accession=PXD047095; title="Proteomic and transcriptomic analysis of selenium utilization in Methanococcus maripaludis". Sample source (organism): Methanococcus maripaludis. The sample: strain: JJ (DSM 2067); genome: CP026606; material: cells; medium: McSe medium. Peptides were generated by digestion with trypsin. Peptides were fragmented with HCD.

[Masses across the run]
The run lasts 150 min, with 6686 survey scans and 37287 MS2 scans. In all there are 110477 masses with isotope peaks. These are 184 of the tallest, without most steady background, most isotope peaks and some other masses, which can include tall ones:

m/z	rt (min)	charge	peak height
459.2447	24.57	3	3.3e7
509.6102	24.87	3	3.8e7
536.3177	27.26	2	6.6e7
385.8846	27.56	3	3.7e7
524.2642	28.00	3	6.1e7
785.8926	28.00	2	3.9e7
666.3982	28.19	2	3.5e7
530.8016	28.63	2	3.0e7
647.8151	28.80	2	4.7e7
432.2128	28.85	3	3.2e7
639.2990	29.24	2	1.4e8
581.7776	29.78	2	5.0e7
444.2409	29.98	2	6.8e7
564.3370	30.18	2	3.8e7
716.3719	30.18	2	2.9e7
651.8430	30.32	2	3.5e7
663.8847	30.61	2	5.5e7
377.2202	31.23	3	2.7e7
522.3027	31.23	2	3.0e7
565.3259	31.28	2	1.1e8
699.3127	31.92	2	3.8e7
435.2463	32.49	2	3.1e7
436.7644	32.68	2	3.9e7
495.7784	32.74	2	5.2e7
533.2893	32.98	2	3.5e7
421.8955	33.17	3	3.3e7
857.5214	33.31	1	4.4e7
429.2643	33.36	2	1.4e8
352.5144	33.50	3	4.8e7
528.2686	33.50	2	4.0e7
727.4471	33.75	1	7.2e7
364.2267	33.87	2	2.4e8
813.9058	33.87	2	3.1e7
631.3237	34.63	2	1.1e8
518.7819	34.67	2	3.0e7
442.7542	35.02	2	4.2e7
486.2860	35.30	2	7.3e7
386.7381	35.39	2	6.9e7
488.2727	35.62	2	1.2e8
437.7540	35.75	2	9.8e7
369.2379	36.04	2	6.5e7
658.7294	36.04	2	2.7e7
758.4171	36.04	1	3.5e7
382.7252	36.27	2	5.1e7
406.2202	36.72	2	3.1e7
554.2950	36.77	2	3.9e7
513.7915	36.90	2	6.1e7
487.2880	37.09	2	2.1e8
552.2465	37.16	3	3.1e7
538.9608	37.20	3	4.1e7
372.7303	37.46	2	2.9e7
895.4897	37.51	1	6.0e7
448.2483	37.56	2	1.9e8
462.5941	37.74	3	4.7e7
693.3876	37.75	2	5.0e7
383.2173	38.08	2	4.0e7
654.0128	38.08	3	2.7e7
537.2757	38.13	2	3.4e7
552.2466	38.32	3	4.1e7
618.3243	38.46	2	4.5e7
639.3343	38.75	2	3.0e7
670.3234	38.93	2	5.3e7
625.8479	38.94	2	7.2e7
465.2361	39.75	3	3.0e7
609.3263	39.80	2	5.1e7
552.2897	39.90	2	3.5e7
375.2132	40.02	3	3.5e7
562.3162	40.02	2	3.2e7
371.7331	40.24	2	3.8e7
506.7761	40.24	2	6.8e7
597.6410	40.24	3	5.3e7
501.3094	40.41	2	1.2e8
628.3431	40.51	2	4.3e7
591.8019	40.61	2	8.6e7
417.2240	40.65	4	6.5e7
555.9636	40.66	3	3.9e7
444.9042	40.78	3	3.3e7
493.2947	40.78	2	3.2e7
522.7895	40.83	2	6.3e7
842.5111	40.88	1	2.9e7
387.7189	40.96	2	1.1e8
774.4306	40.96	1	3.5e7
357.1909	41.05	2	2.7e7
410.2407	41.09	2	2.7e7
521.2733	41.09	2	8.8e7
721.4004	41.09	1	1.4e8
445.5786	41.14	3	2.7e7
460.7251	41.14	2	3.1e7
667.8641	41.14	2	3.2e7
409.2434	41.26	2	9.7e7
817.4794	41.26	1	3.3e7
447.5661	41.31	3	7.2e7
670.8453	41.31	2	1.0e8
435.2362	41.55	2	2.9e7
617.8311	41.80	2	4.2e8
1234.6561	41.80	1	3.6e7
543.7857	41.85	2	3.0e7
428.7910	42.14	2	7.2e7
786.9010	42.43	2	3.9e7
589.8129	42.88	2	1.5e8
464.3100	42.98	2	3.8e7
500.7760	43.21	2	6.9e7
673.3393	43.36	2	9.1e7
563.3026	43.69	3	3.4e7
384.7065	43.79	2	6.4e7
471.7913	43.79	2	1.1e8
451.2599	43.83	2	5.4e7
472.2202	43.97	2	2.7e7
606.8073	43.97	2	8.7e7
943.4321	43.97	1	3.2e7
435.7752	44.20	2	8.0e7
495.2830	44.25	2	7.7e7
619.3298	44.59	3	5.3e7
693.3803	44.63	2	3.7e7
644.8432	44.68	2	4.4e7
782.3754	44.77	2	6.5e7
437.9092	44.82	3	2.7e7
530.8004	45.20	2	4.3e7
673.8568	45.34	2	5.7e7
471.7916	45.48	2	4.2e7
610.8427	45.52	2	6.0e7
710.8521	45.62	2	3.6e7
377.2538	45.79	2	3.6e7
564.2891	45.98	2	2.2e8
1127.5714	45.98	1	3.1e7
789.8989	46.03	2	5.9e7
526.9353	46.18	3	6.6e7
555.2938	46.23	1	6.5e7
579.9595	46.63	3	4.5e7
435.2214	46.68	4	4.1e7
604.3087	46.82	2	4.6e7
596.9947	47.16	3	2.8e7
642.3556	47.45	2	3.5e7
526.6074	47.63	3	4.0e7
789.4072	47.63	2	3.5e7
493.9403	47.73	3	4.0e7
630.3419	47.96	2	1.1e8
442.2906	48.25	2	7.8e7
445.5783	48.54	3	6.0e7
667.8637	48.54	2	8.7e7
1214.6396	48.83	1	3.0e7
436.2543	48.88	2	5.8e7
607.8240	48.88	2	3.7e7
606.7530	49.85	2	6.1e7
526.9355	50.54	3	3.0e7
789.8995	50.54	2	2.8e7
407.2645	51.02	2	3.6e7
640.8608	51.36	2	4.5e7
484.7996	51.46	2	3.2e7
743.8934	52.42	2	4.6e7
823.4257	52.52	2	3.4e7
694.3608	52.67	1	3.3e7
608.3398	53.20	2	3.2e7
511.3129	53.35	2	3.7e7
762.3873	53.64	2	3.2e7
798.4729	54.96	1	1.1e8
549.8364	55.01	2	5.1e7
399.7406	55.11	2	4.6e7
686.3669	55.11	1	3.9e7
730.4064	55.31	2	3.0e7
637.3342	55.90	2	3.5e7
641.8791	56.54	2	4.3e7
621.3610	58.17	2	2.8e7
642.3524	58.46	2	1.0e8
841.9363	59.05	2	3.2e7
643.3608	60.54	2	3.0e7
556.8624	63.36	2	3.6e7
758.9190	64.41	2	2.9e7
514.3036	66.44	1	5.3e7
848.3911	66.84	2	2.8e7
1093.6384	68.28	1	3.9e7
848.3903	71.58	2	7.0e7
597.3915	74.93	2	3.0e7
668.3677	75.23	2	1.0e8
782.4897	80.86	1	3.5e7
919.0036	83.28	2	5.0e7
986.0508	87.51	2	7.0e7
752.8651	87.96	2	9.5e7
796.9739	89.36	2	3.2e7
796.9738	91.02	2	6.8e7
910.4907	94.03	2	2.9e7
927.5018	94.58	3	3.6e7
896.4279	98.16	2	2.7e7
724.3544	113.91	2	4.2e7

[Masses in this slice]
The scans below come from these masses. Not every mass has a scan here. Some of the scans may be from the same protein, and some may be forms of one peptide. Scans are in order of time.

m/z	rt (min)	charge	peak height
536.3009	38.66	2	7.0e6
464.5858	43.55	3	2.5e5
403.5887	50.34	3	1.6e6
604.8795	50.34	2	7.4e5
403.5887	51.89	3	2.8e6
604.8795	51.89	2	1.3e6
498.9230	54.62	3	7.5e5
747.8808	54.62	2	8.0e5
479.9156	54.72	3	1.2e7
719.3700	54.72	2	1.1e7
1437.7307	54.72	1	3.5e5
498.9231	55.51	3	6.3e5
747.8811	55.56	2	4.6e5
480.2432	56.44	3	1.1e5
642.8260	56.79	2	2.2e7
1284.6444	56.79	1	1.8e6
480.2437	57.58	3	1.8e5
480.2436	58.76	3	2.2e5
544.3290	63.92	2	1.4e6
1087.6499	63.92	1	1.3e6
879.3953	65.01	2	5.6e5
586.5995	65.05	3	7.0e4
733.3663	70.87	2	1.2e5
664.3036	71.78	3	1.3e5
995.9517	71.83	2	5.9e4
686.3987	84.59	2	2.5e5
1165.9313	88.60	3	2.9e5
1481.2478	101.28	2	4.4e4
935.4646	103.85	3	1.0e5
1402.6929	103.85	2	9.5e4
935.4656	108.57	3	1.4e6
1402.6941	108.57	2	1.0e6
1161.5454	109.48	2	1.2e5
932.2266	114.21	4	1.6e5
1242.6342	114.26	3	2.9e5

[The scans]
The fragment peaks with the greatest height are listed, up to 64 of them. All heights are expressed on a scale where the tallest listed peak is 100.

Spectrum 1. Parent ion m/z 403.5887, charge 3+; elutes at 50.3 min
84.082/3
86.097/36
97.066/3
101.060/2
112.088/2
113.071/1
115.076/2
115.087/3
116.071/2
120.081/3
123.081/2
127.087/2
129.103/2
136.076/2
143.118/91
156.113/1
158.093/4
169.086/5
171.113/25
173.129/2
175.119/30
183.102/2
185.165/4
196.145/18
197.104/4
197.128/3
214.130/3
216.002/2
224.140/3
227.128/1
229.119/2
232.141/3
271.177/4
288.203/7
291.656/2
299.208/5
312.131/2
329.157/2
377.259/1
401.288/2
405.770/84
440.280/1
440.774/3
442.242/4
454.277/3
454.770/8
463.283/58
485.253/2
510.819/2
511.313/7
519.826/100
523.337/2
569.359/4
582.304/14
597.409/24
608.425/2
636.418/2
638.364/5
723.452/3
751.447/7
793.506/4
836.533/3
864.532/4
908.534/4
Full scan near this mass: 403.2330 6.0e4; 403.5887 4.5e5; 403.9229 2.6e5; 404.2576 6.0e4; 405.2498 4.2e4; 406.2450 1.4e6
Shortlist:
1. AVLDGRPVIIR	very high, 99%
Assigned peaks:
mz,ion
175.119,y1
288.203,y2
401.288,y3
597.409,y5
299.208,y5²⁺
377.259,y6²⁺
405.770,y7²⁺
463.283,y8²⁺
519.826,y9²⁺
569.359,y10²⁺
171.113,b2
158.093,y1-NH3
271.177,y2-NH3
793.506,y7-NH3
908.534,y8-NH3
454.277,y8-H2O²⁺
454.770,y8-NH3²⁺
510.819,y9-H2O²⁺
511.313,y9-NH3²⁺
143.118,a2
197.128,PV internal
214.130,GR internal
229.119,LD internal
329.157,DGR internal
442.242,LDGR internal
86.097,imm(L/I)
112.088,imm(R-NH3)

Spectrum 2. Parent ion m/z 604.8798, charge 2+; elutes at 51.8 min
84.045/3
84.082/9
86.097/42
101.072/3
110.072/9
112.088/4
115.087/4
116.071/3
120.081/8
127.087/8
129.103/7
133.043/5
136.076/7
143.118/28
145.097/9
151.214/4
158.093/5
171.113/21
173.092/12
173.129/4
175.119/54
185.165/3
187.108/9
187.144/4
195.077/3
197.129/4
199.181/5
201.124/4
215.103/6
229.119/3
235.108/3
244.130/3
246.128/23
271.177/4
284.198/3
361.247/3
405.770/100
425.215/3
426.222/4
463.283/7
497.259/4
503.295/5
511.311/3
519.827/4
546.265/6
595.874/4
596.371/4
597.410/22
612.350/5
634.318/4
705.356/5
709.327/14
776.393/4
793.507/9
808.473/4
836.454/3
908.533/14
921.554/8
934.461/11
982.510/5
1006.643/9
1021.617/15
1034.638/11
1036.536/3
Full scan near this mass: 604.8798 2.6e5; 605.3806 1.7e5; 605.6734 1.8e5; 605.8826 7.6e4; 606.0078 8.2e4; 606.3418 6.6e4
Same neutral mass as scan 1, in a different charge state, but 2 min later. The peaks in common include scan 1's b2, y1, y5, y7²⁺, y8²⁺ and y9²⁺.
Shortlist:
1. AVLDGRPVIIR	very high, 99%
Assigned peaks:
mz,ion
175.119,y1
597.410,y5
405.770,y7²⁺
463.283,y8²⁺
519.827,y9²⁺
171.113,b2
284.198,b3
612.350,b6
808.473,b8
921.554,b9
1034.638,b10
158.093,y1-NH3
271.177,y2-NH3
793.507,y7-NH3
908.533,y8-NH3
1021.617,y9-NH3
511.311,y9-NH3²⁺
143.118,a2
1006.643,a10
595.874,parent-H2O²⁺
596.371,parent-NH3²⁺
197.129,PV internal
201.124,LD-CO internal
229.119,LD internal
86.097,imm(L/I)
112.088,imm(R-NH3)

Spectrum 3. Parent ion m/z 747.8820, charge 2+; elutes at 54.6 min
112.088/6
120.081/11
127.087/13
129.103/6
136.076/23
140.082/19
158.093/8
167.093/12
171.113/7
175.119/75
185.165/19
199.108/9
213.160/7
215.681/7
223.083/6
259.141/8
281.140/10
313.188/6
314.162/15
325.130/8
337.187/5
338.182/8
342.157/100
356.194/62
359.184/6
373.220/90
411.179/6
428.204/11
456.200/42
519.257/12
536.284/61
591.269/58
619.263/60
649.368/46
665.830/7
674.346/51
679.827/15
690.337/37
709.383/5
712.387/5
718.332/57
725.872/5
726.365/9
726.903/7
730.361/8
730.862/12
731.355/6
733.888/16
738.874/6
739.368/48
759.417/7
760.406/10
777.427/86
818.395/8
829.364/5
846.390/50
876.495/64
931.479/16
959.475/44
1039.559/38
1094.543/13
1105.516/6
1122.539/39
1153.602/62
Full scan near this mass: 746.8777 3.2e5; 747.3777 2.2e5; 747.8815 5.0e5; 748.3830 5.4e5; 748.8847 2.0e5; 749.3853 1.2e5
Shortlist:
1. FH[Carbamidomethyl]NYVQLYPTR	moderate, 70%
2. none of these	very low, 30%
Assigned peaks:
mz,ion
175.119,y1
373.220,y3
536.284,y4
649.368,y5
777.427,y6
876.495,y7
1039.559,y8
1153.602,y9
674.346,y10²⁺
342.157,b2
456.200,b3
619.263,b4
718.332,b5
846.390,b6
959.475,b7
1122.539,b8
158.093,y1-NH3
259.141,y2-NH3
356.194,y3-NH3
519.257,y4-NH3
759.417,y6-H2O
760.406,y6-NH3
665.830,y10-NH3²⁺
829.364,b6-NH3
1105.516,b8-NH3
314.162,a2
428.204,a3
591.269,a4
690.337,a5
818.395,a6
931.479,a7
1094.543,a8
738.874,parent-H2O²⁺
739.368,parent-NH3²⁺
171.113,PT-CO internal
199.108,PT internal
112.088,imm(R-NH3)
120.081,imm(F)
136.076,imm(Y)

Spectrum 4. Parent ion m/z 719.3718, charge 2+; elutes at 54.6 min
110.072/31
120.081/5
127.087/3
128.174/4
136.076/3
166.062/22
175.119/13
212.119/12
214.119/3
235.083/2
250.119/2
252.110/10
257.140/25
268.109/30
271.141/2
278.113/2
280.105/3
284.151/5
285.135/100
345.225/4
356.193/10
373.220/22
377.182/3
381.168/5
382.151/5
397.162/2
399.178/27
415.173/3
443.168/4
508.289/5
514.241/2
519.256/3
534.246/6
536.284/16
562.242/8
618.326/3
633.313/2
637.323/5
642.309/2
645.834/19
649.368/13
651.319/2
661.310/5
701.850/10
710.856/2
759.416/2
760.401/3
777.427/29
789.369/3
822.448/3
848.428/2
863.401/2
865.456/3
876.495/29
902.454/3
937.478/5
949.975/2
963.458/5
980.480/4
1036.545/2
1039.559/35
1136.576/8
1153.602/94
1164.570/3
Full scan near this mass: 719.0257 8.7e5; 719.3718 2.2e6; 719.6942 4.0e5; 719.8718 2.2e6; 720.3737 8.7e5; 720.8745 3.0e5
Shortlist:
1. FHNYVQLYPTR	very high, 99%
Assigned peaks:
mz,ion
175.119,y1
373.220,y3
536.284,y4
649.368,y5
777.427,y6
876.495,y7
1039.559,y8
1153.602,y9
645.834,y10²⁺
285.135,b2
399.178,b3
562.242,b4
661.310,b5
789.369,b6
902.454,b7
356.193,y3-NH3
519.256,y4-NH3
759.416,y6-H2O
760.401,y6-NH3
1136.576,y9-NH3
637.323,y10-NH3²⁺
381.168,b3-H2O
382.151,b3-NH3
257.140,a2
534.246,a4
633.313,a5
710.856,parent-NH3²⁺
250.119,NY-CO internal
252.110,HN internal
278.113,NY internal
377.182,NYV internal
415.173,HNY internal
514.241,HNYV internal
110.072,imm(H)
120.081,imm(F)
136.076,imm(Y)

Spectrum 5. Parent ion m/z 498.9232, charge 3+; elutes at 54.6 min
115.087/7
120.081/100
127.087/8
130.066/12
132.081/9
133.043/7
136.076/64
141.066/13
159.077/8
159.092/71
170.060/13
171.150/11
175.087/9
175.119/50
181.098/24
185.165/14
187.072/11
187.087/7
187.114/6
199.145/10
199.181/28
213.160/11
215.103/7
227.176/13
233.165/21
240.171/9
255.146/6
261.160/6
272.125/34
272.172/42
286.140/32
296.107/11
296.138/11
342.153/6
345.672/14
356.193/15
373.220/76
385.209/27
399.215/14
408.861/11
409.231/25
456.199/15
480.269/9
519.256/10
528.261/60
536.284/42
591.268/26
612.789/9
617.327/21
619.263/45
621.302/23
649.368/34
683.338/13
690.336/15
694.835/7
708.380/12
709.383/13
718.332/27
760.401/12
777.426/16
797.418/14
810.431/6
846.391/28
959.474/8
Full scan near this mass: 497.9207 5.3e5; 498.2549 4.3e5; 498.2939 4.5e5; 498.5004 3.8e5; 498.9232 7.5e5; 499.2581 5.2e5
Against scan 4, this peptide measures about 57.02 Da heavier. Recurring here: that scan's y1, y3, y4, y5 and y6. Shifted by that mass: that scan's b2 to 342.153, b3 to 456.199, b4 to 619.263, b5 to 718.332, b6 to 846.391.
Shortlist:
1. FH[Carbamidomethyl]NYVQLYPTR	low, 55%
2. [Carbamidomethyl]-FHNYVQLYPTR	very low, 15%
3. none of these	very low, 30%
Assigned peaks (first sequence):
mz,ion
175.119,y1
373.220,y3
187.114,y3²⁺
536.284,y4
649.368,y5
777.426,y6
342.153,b2
456.199,b3
619.263,b4
718.332,b5
846.391,b6
959.474,b7
356.193,y3-NH3
519.256,y4-NH3
760.401,y6-NH3
591.268,a4
690.336,a5
120.081,imm(F)
136.076,imm(Y)

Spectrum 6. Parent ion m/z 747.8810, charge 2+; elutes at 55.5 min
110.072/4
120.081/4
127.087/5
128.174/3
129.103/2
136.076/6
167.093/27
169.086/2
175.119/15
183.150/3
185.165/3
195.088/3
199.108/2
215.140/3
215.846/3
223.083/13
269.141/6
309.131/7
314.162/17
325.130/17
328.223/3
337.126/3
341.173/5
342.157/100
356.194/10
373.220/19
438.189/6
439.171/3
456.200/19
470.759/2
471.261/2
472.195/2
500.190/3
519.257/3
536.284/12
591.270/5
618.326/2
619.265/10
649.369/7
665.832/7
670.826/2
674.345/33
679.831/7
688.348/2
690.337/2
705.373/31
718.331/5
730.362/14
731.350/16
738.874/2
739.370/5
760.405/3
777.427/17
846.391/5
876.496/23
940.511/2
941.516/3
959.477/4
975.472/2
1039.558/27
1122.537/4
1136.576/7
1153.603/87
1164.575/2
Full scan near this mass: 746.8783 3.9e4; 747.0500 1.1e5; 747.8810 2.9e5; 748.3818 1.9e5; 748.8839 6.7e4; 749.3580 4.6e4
Against scan 4, this peptide measures about 57.02 Da heavier. Recurring here: scan 4's y1, y3, y4, y5, y6, y7, y8 and y9. Shifted by that mass: scan 4's b2 to 342.157, b3 to 456.200, b4 to 619.265, b5 to 718.331, b6 to 846.391.
Shortlist:
1. FH[Carbamidomethyl]NYVQLYPTR	moderate, 75%
2. none of these	very low, 25%
Assigned peaks:
mz,ion
175.119,y1
373.220,y3
536.284,y4
649.369,y5
777.427,y6
876.496,y7
1039.558,y8
1153.603,y9
674.345,y10²⁺
342.157,b2
456.200,b3
619.265,b4
718.331,b5
846.391,b6
959.477,b7
1122.537,b8
356.194,y3-NH3
519.257,y4-NH3
760.405,y6-NH3
1136.576,y9-NH3
665.832,y10-NH3²⁺
438.189,b3-H2O
439.171,b3-NH3
314.162,a2
591.270,a4
690.337,a5
738.874,parent-H2O²⁺
739.370,parent-NH3²⁺
199.108,PT internal
309.131,H[Carbamidomethyl]N internal
472.195,H[Carbamidomethyl]NY internal
110.072,imm(H)
120.081,imm(F)
136.076,imm(Y)

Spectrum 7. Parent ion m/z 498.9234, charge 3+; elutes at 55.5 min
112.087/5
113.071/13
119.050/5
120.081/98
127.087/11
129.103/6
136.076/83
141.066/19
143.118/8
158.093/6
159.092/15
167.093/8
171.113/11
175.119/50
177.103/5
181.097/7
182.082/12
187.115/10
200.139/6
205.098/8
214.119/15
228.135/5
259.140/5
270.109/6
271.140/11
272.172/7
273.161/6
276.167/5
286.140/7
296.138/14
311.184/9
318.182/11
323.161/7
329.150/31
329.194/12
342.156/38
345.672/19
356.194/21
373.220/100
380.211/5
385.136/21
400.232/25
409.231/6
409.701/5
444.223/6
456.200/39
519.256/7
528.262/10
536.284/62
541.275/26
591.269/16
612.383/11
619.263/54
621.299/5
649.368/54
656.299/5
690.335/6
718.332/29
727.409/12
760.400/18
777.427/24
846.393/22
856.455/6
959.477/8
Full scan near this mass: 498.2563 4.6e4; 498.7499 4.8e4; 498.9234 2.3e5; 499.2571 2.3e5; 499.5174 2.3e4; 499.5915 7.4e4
Against scan 4, this peptide measures about 57.02 Da heavier. The peaks in common include scan 4's y1, y3, y4, y5 and y6. Moved by the same mass: that scan's b2 to 342.156, b3 to 456.200, b4 to 619.263, b5 to 718.332, b6 to 846.393.
Shortlist:
1. [Carbamidomethyl]-FHNYVQLYPTR	low, 55%
2. FH[Carbamidomethyl]NYVQLYPTR	very low, 30%
Assigned peaks (first sequence):
mz,ion
175.119,y1
276.167,y2
373.220,y3
187.115,y3²⁺
536.284,y4
649.368,y5
777.427,y6
205.098,b1
342.156,b2
456.200,b3
619.263,b4
718.332,b5
846.393,b6
959.477,b7
158.093,y1-NH3
259.140,y2-NH3
356.194,y3-NH3
519.256,y4-NH3
760.400,y6-NH3
380.211,y6-H2O²⁺
177.103,a1
591.269,a4
690.335,a5
200.139,VQ-CO internal
228.135,VQ internal
112.087,imm(R-NH3)
120.081,imm(F)
136.076,imm(Y)

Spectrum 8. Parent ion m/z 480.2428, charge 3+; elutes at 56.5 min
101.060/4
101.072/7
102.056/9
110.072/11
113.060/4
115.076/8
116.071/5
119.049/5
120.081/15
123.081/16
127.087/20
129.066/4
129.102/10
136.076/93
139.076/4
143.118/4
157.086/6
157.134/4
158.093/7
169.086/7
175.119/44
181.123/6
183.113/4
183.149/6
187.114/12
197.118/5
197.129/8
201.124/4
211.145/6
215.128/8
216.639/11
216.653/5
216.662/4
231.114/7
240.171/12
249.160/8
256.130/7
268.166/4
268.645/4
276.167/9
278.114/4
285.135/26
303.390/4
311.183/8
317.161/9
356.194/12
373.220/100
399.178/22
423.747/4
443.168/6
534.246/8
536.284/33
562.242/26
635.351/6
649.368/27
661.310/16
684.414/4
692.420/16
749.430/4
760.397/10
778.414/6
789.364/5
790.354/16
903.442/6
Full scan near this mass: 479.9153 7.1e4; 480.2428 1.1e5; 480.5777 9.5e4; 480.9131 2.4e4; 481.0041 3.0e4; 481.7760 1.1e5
Compared with scan 4, this peptide measures about 0.98 Da heavier. Shared peaks include that scan's b2, b3, b4, b5, y1, y3, y4 and y5. Shifted by that mass: scan 4's b6 to 790.354, b7 to 903.442, y6 to 778.414.
Shortlist:
1. FHNYVQ[Deamidated]LYPTR	very high, 99%
Assigned peaks:
mz,ion
175.119,y1
276.167,y2
373.220,y3
187.114,y3²⁺
536.284,y4
268.645,y4²⁺
649.368,y5
778.414,y6
285.135,b2
399.178,b3
562.242,b4
661.310,b5
790.354,b6
903.442,b7
158.093,y1-NH3
356.194,y3-NH3
760.397,y6-H2O
534.246,a4
278.114,NY internal
110.072,imm(H)
120.081,imm(F)
136.076,imm(Y)

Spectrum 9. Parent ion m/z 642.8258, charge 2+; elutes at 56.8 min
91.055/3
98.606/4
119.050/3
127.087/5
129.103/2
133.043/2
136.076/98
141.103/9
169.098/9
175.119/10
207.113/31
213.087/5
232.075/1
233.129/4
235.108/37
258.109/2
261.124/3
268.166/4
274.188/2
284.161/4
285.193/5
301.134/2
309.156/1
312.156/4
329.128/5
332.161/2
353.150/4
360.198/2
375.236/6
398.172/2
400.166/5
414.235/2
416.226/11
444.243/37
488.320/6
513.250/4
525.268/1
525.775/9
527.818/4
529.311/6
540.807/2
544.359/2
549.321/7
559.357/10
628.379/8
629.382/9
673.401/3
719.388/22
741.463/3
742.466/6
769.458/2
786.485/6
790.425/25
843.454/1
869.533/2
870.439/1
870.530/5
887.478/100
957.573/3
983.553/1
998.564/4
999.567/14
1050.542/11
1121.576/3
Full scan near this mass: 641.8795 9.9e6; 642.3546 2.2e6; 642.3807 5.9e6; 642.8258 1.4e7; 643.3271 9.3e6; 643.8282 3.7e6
Shortlist:
1. YAYPAC[Carbamidomethyl]AITVR	very high, 99%
Assigned peaks:
mz,ion
175.119,y1
274.188,y2
375.236,y3
488.320,y4
559.357,y5
719.388,y6
360.198,y6²⁺
790.425,y7
887.478,y8
444.243,y8²⁺
1050.542,y9
525.775,y9²⁺
1121.576,y10
235.108,b2
398.172,b3
207.113,a2
141.103,PA-CO internal
169.098,PA internal
232.075,AC[Carbamidomethyl] internal
233.129,YP-CO internal
261.124,YP internal
329.128,PAC[Carbamidomethyl] internal
332.161,AYP internal
400.166,PAC[Carbamidomethyl]A internal
513.250,PAC[Carbamidomethyl]AI internal
133.043,imm(C(cam))
136.076,imm(Y)

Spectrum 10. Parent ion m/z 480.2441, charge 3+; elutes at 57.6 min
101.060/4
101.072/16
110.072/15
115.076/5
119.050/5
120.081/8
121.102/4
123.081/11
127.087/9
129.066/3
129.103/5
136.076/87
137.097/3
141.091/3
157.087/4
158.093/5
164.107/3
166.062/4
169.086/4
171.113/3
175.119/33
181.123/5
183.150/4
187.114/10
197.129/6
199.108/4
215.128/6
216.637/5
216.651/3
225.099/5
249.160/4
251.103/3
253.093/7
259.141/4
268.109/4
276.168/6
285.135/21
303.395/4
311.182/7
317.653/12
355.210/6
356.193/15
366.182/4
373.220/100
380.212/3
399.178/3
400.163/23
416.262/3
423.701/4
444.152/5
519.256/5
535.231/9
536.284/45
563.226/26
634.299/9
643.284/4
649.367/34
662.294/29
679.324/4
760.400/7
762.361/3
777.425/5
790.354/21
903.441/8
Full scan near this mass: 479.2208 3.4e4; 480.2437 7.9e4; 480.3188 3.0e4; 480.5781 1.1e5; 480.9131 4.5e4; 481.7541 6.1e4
The same precursor as scan 8. A modification may sit on another residue here, which would move the fragments between the two sites. Shared peaks include scan 8's b6, b7, y1, y2, y3, y3²⁺, y4 and y5.
Shortlist:
1. FHN[Deamidated]YVQLYPTR	very high, 98%
Assigned peaks:
mz,ion
175.119,y1
276.168,y2
373.220,y3
187.114,y3²⁺
536.284,y4
649.367,y5
777.425,y6
285.135,b2
400.163,b3
563.226,b4
662.294,b5
790.354,b6
903.441,b7
158.093,y1-NH3
259.141,y2-NH3
355.210,y3-H2O
356.193,y3-NH3
519.256,y4-NH3
760.400,y6-NH3
380.212,y6-H2O²⁺
535.231,a4
634.299,a5
762.361,a6
171.113,PT-CO internal
199.108,PT internal
225.099,HN[Deamidated]-CO internal
253.093,HN[Deamidated] internal
101.072,imm(Q)
110.072,imm(H)
120.081,imm(F)
136.076,imm(Y)

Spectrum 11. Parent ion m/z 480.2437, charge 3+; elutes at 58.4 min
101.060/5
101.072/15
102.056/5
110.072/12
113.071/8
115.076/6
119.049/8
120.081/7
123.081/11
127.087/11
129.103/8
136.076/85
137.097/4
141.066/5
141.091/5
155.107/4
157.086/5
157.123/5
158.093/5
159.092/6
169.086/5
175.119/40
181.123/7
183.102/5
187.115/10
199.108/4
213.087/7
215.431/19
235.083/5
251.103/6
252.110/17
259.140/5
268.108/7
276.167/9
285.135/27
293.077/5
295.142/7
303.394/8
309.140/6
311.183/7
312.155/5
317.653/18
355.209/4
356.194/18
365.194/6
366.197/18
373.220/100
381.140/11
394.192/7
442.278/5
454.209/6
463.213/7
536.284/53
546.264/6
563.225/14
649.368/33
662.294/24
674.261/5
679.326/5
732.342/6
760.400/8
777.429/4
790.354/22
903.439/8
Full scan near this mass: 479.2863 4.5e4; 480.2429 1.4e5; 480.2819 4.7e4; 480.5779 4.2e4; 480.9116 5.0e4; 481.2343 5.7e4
The same precursor as scan 10. Recurring here: scan 10's b7, y1, y2, y3, y3²⁺, y4, y5 and y6.
Shortlist:
1. FHN[Deamidated]YVQLYPTR	high, 95%
Assigned peaks:
mz,ion
175.119,y1
276.167,y2
373.220,y3
187.115,y3²⁺
536.284,y4
649.368,y5
777.429,y6
285.135,b2
563.225,b4
662.294,b5
790.354,b6
903.439,b7
158.093,y1-NH3
259.140,y2-NH3
355.209,y3-H2O
356.194,y3-NH3
760.400,y6-NH3
199.108,PT internal
101.072,imm(Q)
110.072,imm(H)
120.081,imm(F)
136.076,imm(Y)

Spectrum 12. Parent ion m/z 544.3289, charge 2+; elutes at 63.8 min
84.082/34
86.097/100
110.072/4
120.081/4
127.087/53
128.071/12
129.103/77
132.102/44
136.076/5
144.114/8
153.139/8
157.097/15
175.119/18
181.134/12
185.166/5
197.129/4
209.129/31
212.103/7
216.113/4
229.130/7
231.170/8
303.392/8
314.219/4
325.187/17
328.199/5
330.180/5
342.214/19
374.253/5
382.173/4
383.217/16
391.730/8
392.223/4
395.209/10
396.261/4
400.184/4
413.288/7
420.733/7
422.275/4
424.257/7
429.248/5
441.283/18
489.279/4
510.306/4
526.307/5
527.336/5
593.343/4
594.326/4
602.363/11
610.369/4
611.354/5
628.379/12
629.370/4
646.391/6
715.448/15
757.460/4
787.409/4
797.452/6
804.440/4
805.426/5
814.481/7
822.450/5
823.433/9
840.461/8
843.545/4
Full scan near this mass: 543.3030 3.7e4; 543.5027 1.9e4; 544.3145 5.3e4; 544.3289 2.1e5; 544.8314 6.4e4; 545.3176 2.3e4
Shortlist:
1. GWKLIDKAR with an M+1 precursor	high, 90%
Assigned peaks:
mz,ion
175.119,y1
374.253,y3
489.279,y4
602.363,y5
715.448,y6
843.545,y7
422.275,y7²⁺
229.130,y2-NH3
216.113,a2
84.082,imm(K-NH3)
86.097,imm(L/I)

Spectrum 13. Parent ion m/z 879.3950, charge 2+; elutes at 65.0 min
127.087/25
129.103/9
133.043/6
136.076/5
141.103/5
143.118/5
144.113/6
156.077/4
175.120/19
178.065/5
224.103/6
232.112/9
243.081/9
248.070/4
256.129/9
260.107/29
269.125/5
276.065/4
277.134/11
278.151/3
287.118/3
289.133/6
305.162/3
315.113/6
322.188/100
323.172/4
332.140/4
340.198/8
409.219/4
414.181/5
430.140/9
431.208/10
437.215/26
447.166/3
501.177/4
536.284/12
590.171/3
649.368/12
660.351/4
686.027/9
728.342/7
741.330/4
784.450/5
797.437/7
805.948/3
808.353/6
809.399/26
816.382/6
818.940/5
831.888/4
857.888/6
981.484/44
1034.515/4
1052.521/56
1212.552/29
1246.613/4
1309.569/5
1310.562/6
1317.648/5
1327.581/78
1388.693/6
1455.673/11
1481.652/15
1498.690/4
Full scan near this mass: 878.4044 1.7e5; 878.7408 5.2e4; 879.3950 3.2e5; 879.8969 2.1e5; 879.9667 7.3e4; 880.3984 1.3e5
Shortlist:
1. VC[Carbamidomethyl]K[Carbamyl]DC[Carbamidomethyl]ATAC[Carbamidomethyl]LVDFR	high, 90%
Assigned peaks:
mz,ion
175.120,y1
322.188,y2
437.215,y3
536.284,y4
649.368,y5
809.399,y6
981.484,y8
1052.521,y9
1212.552,y10
1327.581,y11
1498.690,y12
260.107,b2
431.208,b3
305.162,y2-NH3
1034.515,y9-H2O
1309.569,y11-H2O
1310.562,y11-NH3
1481.652,y12-NH3
741.330,y12-NH3²⁺
414.181,b3-NH3
232.112,a2
248.070,DC[Carbamidomethyl]-CO internal
276.065,DC[Carbamidomethyl] internal
332.140,C[Carbamidomethyl]K[Carbamyl] internal
447.166,C[Carbamidomethyl]K[Carbamyl]D internal
133.043,imm(C(cam))

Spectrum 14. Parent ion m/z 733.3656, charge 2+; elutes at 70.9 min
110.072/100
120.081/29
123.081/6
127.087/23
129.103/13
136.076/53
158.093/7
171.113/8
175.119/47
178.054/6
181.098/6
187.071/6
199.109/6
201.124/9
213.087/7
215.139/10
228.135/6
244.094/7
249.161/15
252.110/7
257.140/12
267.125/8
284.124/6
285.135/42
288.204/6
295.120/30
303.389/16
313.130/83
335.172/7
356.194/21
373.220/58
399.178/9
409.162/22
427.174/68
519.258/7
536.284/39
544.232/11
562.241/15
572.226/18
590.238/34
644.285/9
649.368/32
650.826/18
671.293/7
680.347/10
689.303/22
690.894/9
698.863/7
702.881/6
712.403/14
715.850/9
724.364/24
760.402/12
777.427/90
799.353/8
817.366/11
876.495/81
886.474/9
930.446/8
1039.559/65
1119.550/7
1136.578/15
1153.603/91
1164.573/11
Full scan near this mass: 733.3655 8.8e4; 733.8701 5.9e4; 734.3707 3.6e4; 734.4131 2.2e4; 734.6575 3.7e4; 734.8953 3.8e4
Against scan 4, the neutral mass is about 27.99 Da heavier. The peaks in common include that scan's y1, y3, y4, y5, y6, y7, y8 and y9. Shifted by that mass: that scan's b2 to 313.130, b3 to 427.174, b4 to 590.238, b5 to 689.303, b6 to 817.366.
Shortlist:
1. [Formyl]-FHNYVQLYPTR	high, 85%
2. none of these	very low, 15%
Assigned peaks:
mz,ion
175.119,y1
373.220,y3
536.284,y4
649.368,y5
777.427,y6
876.495,y7
1039.559,y8
1153.603,y9
313.130,b2
427.174,b3
590.238,b4
689.303,b5
817.366,b6
930.446,b7
158.093,y1-NH3
356.194,y3-NH3
519.258,y4-NH3
760.402,y6-NH3
1136.578,y9-NH3
295.120,b2-H2O
409.162,b3-H2O
572.226,b4-H2O
671.293,b5-H2O
799.353,b6-H2O
285.135,a2
399.178,a3
562.241,a4
724.364,parent-H2O²⁺
171.113,PT-CO internal
181.098,PT-H2O internal
199.109,PT internal
228.135,VQ internal
252.110,HN internal
110.072,imm(H)
120.081,imm(F)
136.076,imm(Y)

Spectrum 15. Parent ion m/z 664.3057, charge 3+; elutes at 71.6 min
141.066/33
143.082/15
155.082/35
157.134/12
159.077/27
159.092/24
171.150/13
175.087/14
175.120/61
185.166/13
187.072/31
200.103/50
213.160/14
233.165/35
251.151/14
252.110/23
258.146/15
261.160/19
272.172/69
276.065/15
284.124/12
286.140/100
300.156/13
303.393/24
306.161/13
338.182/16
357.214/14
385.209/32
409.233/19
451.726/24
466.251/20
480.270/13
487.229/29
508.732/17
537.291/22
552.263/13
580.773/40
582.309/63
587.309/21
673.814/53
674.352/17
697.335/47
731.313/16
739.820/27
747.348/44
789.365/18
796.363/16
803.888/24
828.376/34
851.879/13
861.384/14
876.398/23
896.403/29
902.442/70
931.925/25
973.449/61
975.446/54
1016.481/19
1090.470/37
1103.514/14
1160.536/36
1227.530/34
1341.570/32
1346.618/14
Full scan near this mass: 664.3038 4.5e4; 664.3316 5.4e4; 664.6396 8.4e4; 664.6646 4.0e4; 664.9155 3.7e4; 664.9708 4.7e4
Shortlist:
1. GAAAELHNHDFMDMIYR	very high, 99%
Assigned peaks:
mz,ion
175.120,y1
338.182,y2
582.309,y4
697.335,y5
828.376,y6
975.446,y7
1090.470,y8
1227.530,y9
1341.570,y10
739.820,y11²⁺
796.363,y12²⁺
896.403,y14²⁺
931.925,y15²⁺
200.103,b3
508.732,b10²⁺
731.313,y11-NH3²⁺
851.879,y13-H2O²⁺
747.348,b8-NH3
385.209,AAEL internal

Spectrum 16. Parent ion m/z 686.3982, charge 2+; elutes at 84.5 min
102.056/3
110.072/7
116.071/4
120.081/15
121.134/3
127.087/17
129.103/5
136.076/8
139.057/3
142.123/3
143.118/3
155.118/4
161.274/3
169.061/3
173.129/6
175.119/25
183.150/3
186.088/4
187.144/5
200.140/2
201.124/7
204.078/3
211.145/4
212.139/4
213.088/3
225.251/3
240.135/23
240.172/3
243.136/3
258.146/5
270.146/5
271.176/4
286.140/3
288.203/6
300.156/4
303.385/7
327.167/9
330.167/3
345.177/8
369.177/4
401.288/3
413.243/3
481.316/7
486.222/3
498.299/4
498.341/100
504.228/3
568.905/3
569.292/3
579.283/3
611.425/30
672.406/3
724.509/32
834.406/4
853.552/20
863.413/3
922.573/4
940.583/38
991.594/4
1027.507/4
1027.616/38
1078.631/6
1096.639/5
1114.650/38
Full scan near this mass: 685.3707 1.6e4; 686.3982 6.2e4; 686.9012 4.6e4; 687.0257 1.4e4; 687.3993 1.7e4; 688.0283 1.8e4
Shortlist:
1. GSLSSSELIPILR	very high, 99%
Assigned peaks:
mz,ion
175.119,y1
288.203,y2
401.288,y3
498.341,y4
611.425,y5
724.509,y6
853.552,y7
940.583,y8
1027.616,y9
1114.650,y10
258.146,b3
345.177,b4
271.176,y2-NH3
481.316,y4-NH3
922.573,y8-H2O
1096.639,y10-H2O
240.135,b3-H2O
327.167,b4-H2O
173.129,SL-CO internal
183.150,IP-CO internal
201.124,SL internal
211.145,IP internal
243.136,EL internal
330.167,SEL internal
102.056,imm(E)

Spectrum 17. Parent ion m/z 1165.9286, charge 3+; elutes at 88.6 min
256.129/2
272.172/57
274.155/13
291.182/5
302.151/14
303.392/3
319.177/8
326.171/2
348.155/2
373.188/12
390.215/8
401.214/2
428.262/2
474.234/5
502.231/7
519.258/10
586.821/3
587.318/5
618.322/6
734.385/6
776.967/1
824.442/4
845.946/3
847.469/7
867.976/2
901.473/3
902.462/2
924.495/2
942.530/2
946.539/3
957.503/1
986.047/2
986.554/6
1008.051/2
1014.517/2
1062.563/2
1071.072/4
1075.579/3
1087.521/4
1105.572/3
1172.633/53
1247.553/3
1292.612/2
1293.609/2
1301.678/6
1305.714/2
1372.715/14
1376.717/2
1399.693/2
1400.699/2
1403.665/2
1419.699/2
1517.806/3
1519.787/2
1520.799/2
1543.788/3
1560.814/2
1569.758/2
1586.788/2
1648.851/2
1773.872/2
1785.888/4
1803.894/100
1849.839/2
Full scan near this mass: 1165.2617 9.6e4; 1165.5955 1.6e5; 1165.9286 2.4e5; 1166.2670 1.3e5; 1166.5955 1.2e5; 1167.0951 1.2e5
Shortlist: no peptide assigned

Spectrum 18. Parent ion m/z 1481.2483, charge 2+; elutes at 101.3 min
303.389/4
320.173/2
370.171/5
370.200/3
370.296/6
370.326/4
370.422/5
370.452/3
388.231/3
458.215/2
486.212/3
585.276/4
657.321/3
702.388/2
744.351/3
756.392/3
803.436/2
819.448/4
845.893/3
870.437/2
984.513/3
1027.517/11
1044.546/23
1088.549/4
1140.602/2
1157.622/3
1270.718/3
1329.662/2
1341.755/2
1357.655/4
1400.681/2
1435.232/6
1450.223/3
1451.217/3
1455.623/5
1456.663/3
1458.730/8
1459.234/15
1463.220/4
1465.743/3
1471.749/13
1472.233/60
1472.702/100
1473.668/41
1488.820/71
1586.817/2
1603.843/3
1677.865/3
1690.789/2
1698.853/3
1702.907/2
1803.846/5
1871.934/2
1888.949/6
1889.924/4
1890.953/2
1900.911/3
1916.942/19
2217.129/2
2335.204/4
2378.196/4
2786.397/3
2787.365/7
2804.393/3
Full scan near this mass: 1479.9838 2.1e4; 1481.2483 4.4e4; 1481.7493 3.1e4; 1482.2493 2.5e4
Shortlist:
1. RYGGFYGPTC[Carbamidomethyl]VVDFALIPGSTSNIVNR with an M+1 precursor	very high, 99%
Assigned peaks:
mz,ion
388.231,y3
702.388,y6
803.436,y7
1044.546,y10
1157.622,y11
1270.718,y12
1341.755,y13
1488.820,y14
1603.843,y15
1702.907,y16
2217.129,y21
2804.393,y26
320.173,b2
744.351,b6
1357.655,b12
1690.789,b15
845.893,b15²⁺
1803.846,b16
1916.942,b17
2786.397,b26
1027.517,y10-NH3
1140.602,y11-NH3
1586.817,y15-NH3
2787.365,y26-NH3
1455.623,b13-NH3
1888.949,a17
1471.749,parent-H2O²⁺
1472.233,parent-NH3²⁺

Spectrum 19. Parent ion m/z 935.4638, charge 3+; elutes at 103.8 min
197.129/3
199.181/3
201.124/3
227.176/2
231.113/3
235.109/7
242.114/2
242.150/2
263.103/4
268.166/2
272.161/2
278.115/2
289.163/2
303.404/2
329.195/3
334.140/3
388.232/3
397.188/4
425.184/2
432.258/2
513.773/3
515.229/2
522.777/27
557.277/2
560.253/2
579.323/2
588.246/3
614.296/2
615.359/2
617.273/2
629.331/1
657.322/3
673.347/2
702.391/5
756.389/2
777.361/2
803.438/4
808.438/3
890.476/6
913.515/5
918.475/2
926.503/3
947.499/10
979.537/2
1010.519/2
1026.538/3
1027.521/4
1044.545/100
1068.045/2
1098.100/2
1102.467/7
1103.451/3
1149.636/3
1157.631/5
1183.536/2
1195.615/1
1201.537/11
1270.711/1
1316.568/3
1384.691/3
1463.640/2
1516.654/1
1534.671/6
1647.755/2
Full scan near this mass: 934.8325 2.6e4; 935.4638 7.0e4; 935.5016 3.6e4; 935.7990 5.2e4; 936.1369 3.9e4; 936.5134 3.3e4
Shortlist:
1. YGGFYGPTC[Carbamidomethyl]VVDFALIPGSTSNIVNR	very high, 99%
Assigned peaks:
mz,ion
289.163,y2
388.232,y3
615.359,y5
702.391,y6
803.438,y7
890.476,y8
947.499,y9
1044.545,y10
522.777,y10²⁺
1157.631,y11
579.323,y11²⁺
1270.711,y12
278.115,b3
425.184,b4
588.246,b5
1102.467,b10
1201.537,b11
1316.568,b12
1463.640,b13
1534.671,b14
1647.755,b15
1026.538,y10-H2O
1027.521,y10-NH3
513.773,y10-H2O²⁺
1183.536,b11-H2O
1516.654,b14-H2O
397.188,a4
560.253,a5
199.181,LI-CO internal
227.176,LI internal
235.109,DF-CO internal
242.114,PGS internal
263.103,DF internal
268.166,IPG internal
334.140,DFA internal
557.277,PTC[Carbamidomethyl]VV internal

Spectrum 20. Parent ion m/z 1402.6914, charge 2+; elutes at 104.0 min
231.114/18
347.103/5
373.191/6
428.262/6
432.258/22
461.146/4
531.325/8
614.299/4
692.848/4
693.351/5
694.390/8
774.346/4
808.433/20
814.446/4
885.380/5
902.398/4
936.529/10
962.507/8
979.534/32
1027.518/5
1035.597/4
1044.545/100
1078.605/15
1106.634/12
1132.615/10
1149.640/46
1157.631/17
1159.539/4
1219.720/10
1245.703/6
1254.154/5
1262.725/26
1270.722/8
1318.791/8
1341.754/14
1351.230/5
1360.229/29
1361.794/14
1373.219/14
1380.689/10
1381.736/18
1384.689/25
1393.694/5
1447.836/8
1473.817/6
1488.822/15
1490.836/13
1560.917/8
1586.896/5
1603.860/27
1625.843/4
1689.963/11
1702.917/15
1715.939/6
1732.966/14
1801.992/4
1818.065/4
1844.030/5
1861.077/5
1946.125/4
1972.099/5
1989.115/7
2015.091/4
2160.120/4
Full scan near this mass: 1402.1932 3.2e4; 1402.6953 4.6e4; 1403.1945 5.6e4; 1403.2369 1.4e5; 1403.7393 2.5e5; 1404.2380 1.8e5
The same neutral mass as scan 19, at another charge and at about the same time. Shared peaks include that scan's y10, y11 and y12.
Shortlist:
1. YGGFYGPTC[Carbamidomethyl]VVDFALIPGSTSNIVNR	high, 90%
Assigned peaks:
mz,ion
1044.545,y10
1157.631,y11
1270.722,y12
1341.754,y13
1488.822,y14
1603.860,y15
1702.917,y16
1801.992,y17
2160.120,y20
1027.518,y10-NH3
1393.694,parent-H2O²⁺

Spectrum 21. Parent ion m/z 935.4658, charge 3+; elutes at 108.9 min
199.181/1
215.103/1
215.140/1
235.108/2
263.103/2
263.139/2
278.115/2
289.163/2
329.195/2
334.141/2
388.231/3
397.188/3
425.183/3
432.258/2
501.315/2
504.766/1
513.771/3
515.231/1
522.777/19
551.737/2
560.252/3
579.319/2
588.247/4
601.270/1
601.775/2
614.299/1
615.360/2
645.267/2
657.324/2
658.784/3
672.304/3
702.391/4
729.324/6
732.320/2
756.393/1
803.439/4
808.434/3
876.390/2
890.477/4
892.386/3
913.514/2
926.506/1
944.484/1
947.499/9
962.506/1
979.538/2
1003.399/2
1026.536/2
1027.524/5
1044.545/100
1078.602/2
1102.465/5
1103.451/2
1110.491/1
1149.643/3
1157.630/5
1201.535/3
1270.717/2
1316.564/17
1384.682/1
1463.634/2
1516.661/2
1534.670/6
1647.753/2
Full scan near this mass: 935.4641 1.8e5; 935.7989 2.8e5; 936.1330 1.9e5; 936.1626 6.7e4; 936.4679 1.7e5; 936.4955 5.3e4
Same precursor as scan 19, but 5 min later. Recurring here: that scan's y7, y8, y9, y10, y10²⁺, y11, y11²⁺ and y12.
Shortlist:
1. YGGFYGPTC[Carbamidomethyl]VVDFALIPGSTSNIVNR	very high, 99%
Assigned peaks:
mz,ion
289.163,y2
388.231,y3
501.315,y4
615.360,y5
702.391,y6
803.439,y7
890.477,y8
947.499,y9
1044.545,y10
522.777,y10²⁺
1157.630,y11
579.319,y11²⁺
1270.717,y12
278.115,b3
425.183,b4
588.247,b5
645.267,b6
1003.399,b9
1102.465,b10
1201.535,b11
1316.564,b12
1463.634,b13
1534.670,b14
1647.753,b15
1026.536,y10-H2O
1027.524,y10-NH3
513.771,y10-H2O²⁺
1516.661,b14-H2O
397.188,a4
560.252,a5
215.103,VD internal
235.108,DF-CO internal
263.103,DF internal
334.141,DFA internal
672.304,PTC[Carbamidomethyl]VVD internal

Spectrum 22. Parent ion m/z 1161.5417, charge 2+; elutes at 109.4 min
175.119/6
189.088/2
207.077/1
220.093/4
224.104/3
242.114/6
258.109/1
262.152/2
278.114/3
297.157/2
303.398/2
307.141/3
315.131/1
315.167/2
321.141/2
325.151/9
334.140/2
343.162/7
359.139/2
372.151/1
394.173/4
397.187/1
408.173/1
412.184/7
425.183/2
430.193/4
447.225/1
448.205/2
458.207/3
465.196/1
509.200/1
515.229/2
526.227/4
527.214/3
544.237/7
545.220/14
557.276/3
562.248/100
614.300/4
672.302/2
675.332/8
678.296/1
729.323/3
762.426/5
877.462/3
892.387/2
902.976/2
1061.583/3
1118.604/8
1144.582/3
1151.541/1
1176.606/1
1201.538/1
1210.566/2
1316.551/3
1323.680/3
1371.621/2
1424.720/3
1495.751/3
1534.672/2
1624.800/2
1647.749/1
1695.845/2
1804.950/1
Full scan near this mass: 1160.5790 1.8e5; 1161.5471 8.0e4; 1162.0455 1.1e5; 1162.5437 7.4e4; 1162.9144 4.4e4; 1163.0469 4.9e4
Against scan 19, this peptide measures about 482.30 Da lighter. Recurring here: scan 19's b3, b4, b11, b14 and b15. Moved by the same mass: that scan's y6 to 220.093 (y2 here), y7 to 321.141 (y3 here), y8 to 408.173 (y4 here), y9 to 465.196 (y5 here), y10 to 562.248 (y6 here).
Shortlist:
1. YGGFYGPTC[Carbamidomethyl]VVDFALIPGSTSN	very high, 99%
Assigned peaks:
mz,ion
220.093,y2
321.141,y3
408.173,y4
465.196,y5
562.248,y6
675.332,y7
278.114,b3
425.183,b4
1201.538,b11
1534.672,b14
1647.749,b15
544.237,y6-H2O
545.220,y6-NH3
397.187,a4
189.088,ST internal
224.104,PGS-H2O internal
242.114,PGS internal
334.140,DFA internal
343.162,PGST internal
359.139,PTC[Carbamidomethyl] internal
430.193,PGSTS internal
447.225,DFAL internal
458.207,PTC[Carbamidomethyl]V internal
557.276,PTC[Carbamidomethyl]VV internal
672.302,PTC[Carbamidomethyl]VVD internal

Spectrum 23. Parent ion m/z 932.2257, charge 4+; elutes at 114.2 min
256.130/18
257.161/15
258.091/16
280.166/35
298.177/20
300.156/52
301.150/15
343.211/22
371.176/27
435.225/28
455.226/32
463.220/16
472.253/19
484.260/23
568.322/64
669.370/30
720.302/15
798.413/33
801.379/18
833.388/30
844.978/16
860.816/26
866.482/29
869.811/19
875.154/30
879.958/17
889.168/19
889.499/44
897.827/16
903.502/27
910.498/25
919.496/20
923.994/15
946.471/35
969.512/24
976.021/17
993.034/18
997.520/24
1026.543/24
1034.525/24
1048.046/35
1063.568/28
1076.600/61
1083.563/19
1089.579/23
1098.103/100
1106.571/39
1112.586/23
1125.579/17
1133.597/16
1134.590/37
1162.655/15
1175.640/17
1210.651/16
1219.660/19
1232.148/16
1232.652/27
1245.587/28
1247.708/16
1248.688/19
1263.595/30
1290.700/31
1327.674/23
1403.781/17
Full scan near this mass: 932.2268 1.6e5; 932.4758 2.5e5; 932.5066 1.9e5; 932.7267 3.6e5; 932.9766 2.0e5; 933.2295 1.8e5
Shortlist:
1. LADYPC[Carbamidomethyl]LLTSEPVTATMMTNIIALHK[Carbamyl]ETPGAPAR	high, 90%
Assigned peaks:
mz,ion
343.211,y3
568.322,y6
669.370,y7
798.413,y8
969.512,y9
1106.571,y10
1219.660,y11
1290.700,y12
1403.781,y13
866.482,y16²⁺
997.520,y18²⁺
1048.046,y19²⁺
1083.563,y20²⁺
1232.148,y23²⁺
300.156,b3
463.220,b4
720.302,b6
833.388,b7
946.471,b8
1263.595,b11
1125.579,y21-NH3²⁺
1245.587,b11-H2O
435.225,a4
256.130,TPG internal
280.166,PVT-H2O internal
298.177,PVT internal
371.176,PC[Carbamidomethyl]L internal
484.260,PC[Carbamidomethyl]LL internal
1232.652,y23²⁺ 13C

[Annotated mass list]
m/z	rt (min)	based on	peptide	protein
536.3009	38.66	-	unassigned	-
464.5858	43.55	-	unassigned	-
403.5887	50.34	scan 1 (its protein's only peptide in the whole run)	AVLDGRPVIIR	RecJ-like exonuclease (A0A8T4CLQ6) (rests on one peptide)
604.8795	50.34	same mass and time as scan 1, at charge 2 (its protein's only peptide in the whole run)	AVLDGRPVIIR	RecJ-like exonuclease (A0A8T4CLQ6) (rests on one peptide)
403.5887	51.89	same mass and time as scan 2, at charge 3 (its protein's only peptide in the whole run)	AVLDGRPVIIR	RecJ-like exonuclease (A0A8T4CLQ6) (rests on one peptide)
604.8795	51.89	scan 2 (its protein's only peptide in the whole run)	AVLDGRPVIIR	RecJ-like exonuclease (A0A8T4CLQ6) (rests on one peptide)
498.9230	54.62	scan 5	FH[Carbamidomethyl]NYVQLYPTR (uncertain)	DUF2193 domain-containing protein (A0A8T4CPJ8), if the peptide is right
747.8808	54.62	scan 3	FH[Carbamidomethyl]NYVQLYPTR (uncertain)	DUF2193 domain-containing protein (A0A8T4CPJ8), if the peptide is right
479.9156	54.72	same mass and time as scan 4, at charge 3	FHNYVQLYPTR	DUF2193 domain-containing protein (A0A8T4CPJ8)
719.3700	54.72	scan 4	FHNYVQLYPTR	DUF2193 domain-containing protein (A0A8T4CPJ8)
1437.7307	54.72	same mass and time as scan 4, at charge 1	FHNYVQLYPTR	DUF2193 domain-containing protein (A0A8T4CPJ8)
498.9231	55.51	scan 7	[Carbamidomethyl]-FHNYVQLYPTR (site uncertain)	DUF2193 domain-containing protein (A0A8T4CPJ8)
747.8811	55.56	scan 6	FH[Carbamidomethyl]NYVQLYPTR (uncertain)	DUF2193 domain-containing protein (A0A8T4CPJ8), if the peptide is right
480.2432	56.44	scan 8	FHNYVQ[Deamidated]LYPTR	DUF2193 domain-containing protein (A0A8T4CPJ8)
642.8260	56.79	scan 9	YAYPAC[Carbamidomethyl]AITVR	DUF2193 domain-containing protein (A0A8T4CPJ8)
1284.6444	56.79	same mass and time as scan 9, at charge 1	YAYPAC[Carbamidomethyl]AITVR	DUF2193 domain-containing protein (A0A8T4CPJ8)
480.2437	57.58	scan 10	FHN[Deamidated]YVQLYPTR	DUF2193 domain-containing protein (A0A8T4CPJ8)
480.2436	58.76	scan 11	FHN[Deamidated]YVQLYPTR	DUF2193 domain-containing protein (A0A8T4CPJ8)
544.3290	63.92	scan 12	GWKLIDKAR with an M+1 precursor	DUF2193 domain-containing protein (A0A8T4CPJ8)
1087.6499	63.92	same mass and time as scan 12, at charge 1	GWKLIDKAR with an M+1 precursor	DUF2193 domain-containing protein (A0A8T4CPJ8)
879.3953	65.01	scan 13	VC[Carbamidomethyl]K[Carbamyl]DC[Carbamidomethyl]ATAC[Carbamidomethyl]LVDFR	DUF2193 domain-containing protein (A0A8T4CPJ8)
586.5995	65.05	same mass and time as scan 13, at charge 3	VC[Carbamidomethyl]K[Carbamyl]DC[Carbamidomethyl]ATAC[Carbamidomethyl]LVDFR	DUF2193 domain-containing protein (A0A8T4CPJ8)
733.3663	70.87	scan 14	[Formyl]-FHNYVQLYPTR	DUF2193 domain-containing protein (A0A8T4CPJ8)
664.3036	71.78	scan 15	GAAAELHNHDFMDMIYR	DUF2193 domain-containing protein (A0A8T4CPJ8)
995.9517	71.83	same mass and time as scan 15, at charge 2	GAAAELHNHDFMDMIYR	DUF2193 domain-containing protein (A0A8T4CPJ8)
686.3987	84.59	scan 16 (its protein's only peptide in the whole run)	GSLSSSELIPILR	Putative methanogen marker protein 4 (A0A8T4CRL8) (rests on one peptide)
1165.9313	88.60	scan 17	unassigned	-
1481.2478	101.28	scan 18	RYGGFYGPTC[Carbamidomethyl]VVDFALIPGSTSNIVNR with an M+1 precursor	DUF2193 domain-containing protein (A0A8T4CPJ8)
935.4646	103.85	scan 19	YGGFYGPTC[Carbamidomethyl]VVDFALIPGSTSNIVNR	DUF2193 domain-containing protein (A0A8T4CPJ8)
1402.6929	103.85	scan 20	YGGFYGPTC[Carbamidomethyl]VVDFALIPGSTSNIVNR	DUF2193 domain-containing protein (A0A8T4CPJ8)
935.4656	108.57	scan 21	YGGFYGPTC[Carbamidomethyl]VVDFALIPGSTSNIVNR	DUF2193 domain-containing protein (A0A8T4CPJ8)
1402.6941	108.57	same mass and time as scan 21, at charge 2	YGGFYGPTC[Carbamidomethyl]VVDFALIPGSTSNIVNR	DUF2193 domain-containing protein (A0A8T4CPJ8)
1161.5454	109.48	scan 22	YGGFYGPTC[Carbamidomethyl]VVDFALIPGSTSN	DUF2193 domain-containing protein (A0A8T4CPJ8)
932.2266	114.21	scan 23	LADYPC[Carbamidomethyl]LLTSEPVTATMMTNIIALHK[Carbamyl]ETPGAPAR	DUF2193 domain-containing protein (A0A8T4CPJ8)
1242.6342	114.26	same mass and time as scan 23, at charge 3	LADYPC[Carbamidomethyl]LLTSEPVTATMMTNIIALHK[Carbamyl]ETPGAPAR	DUF2193 domain-containing protein (A0A8T4CPJ8)

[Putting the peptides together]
- Scans 4, 7, 8, 9, 10, 11, 12, 13, 14, 15, 18, 19, 20, 21, 22 and 23: 9 peptides of DUF2193 domain-containing protein (HNP85_000665, A0A8T4CPJ8). These scans cover residues 130-156, 353-389, 425-435 and 442-489 of its 499 residues. Scans 3, 5 and 6 may belong here too.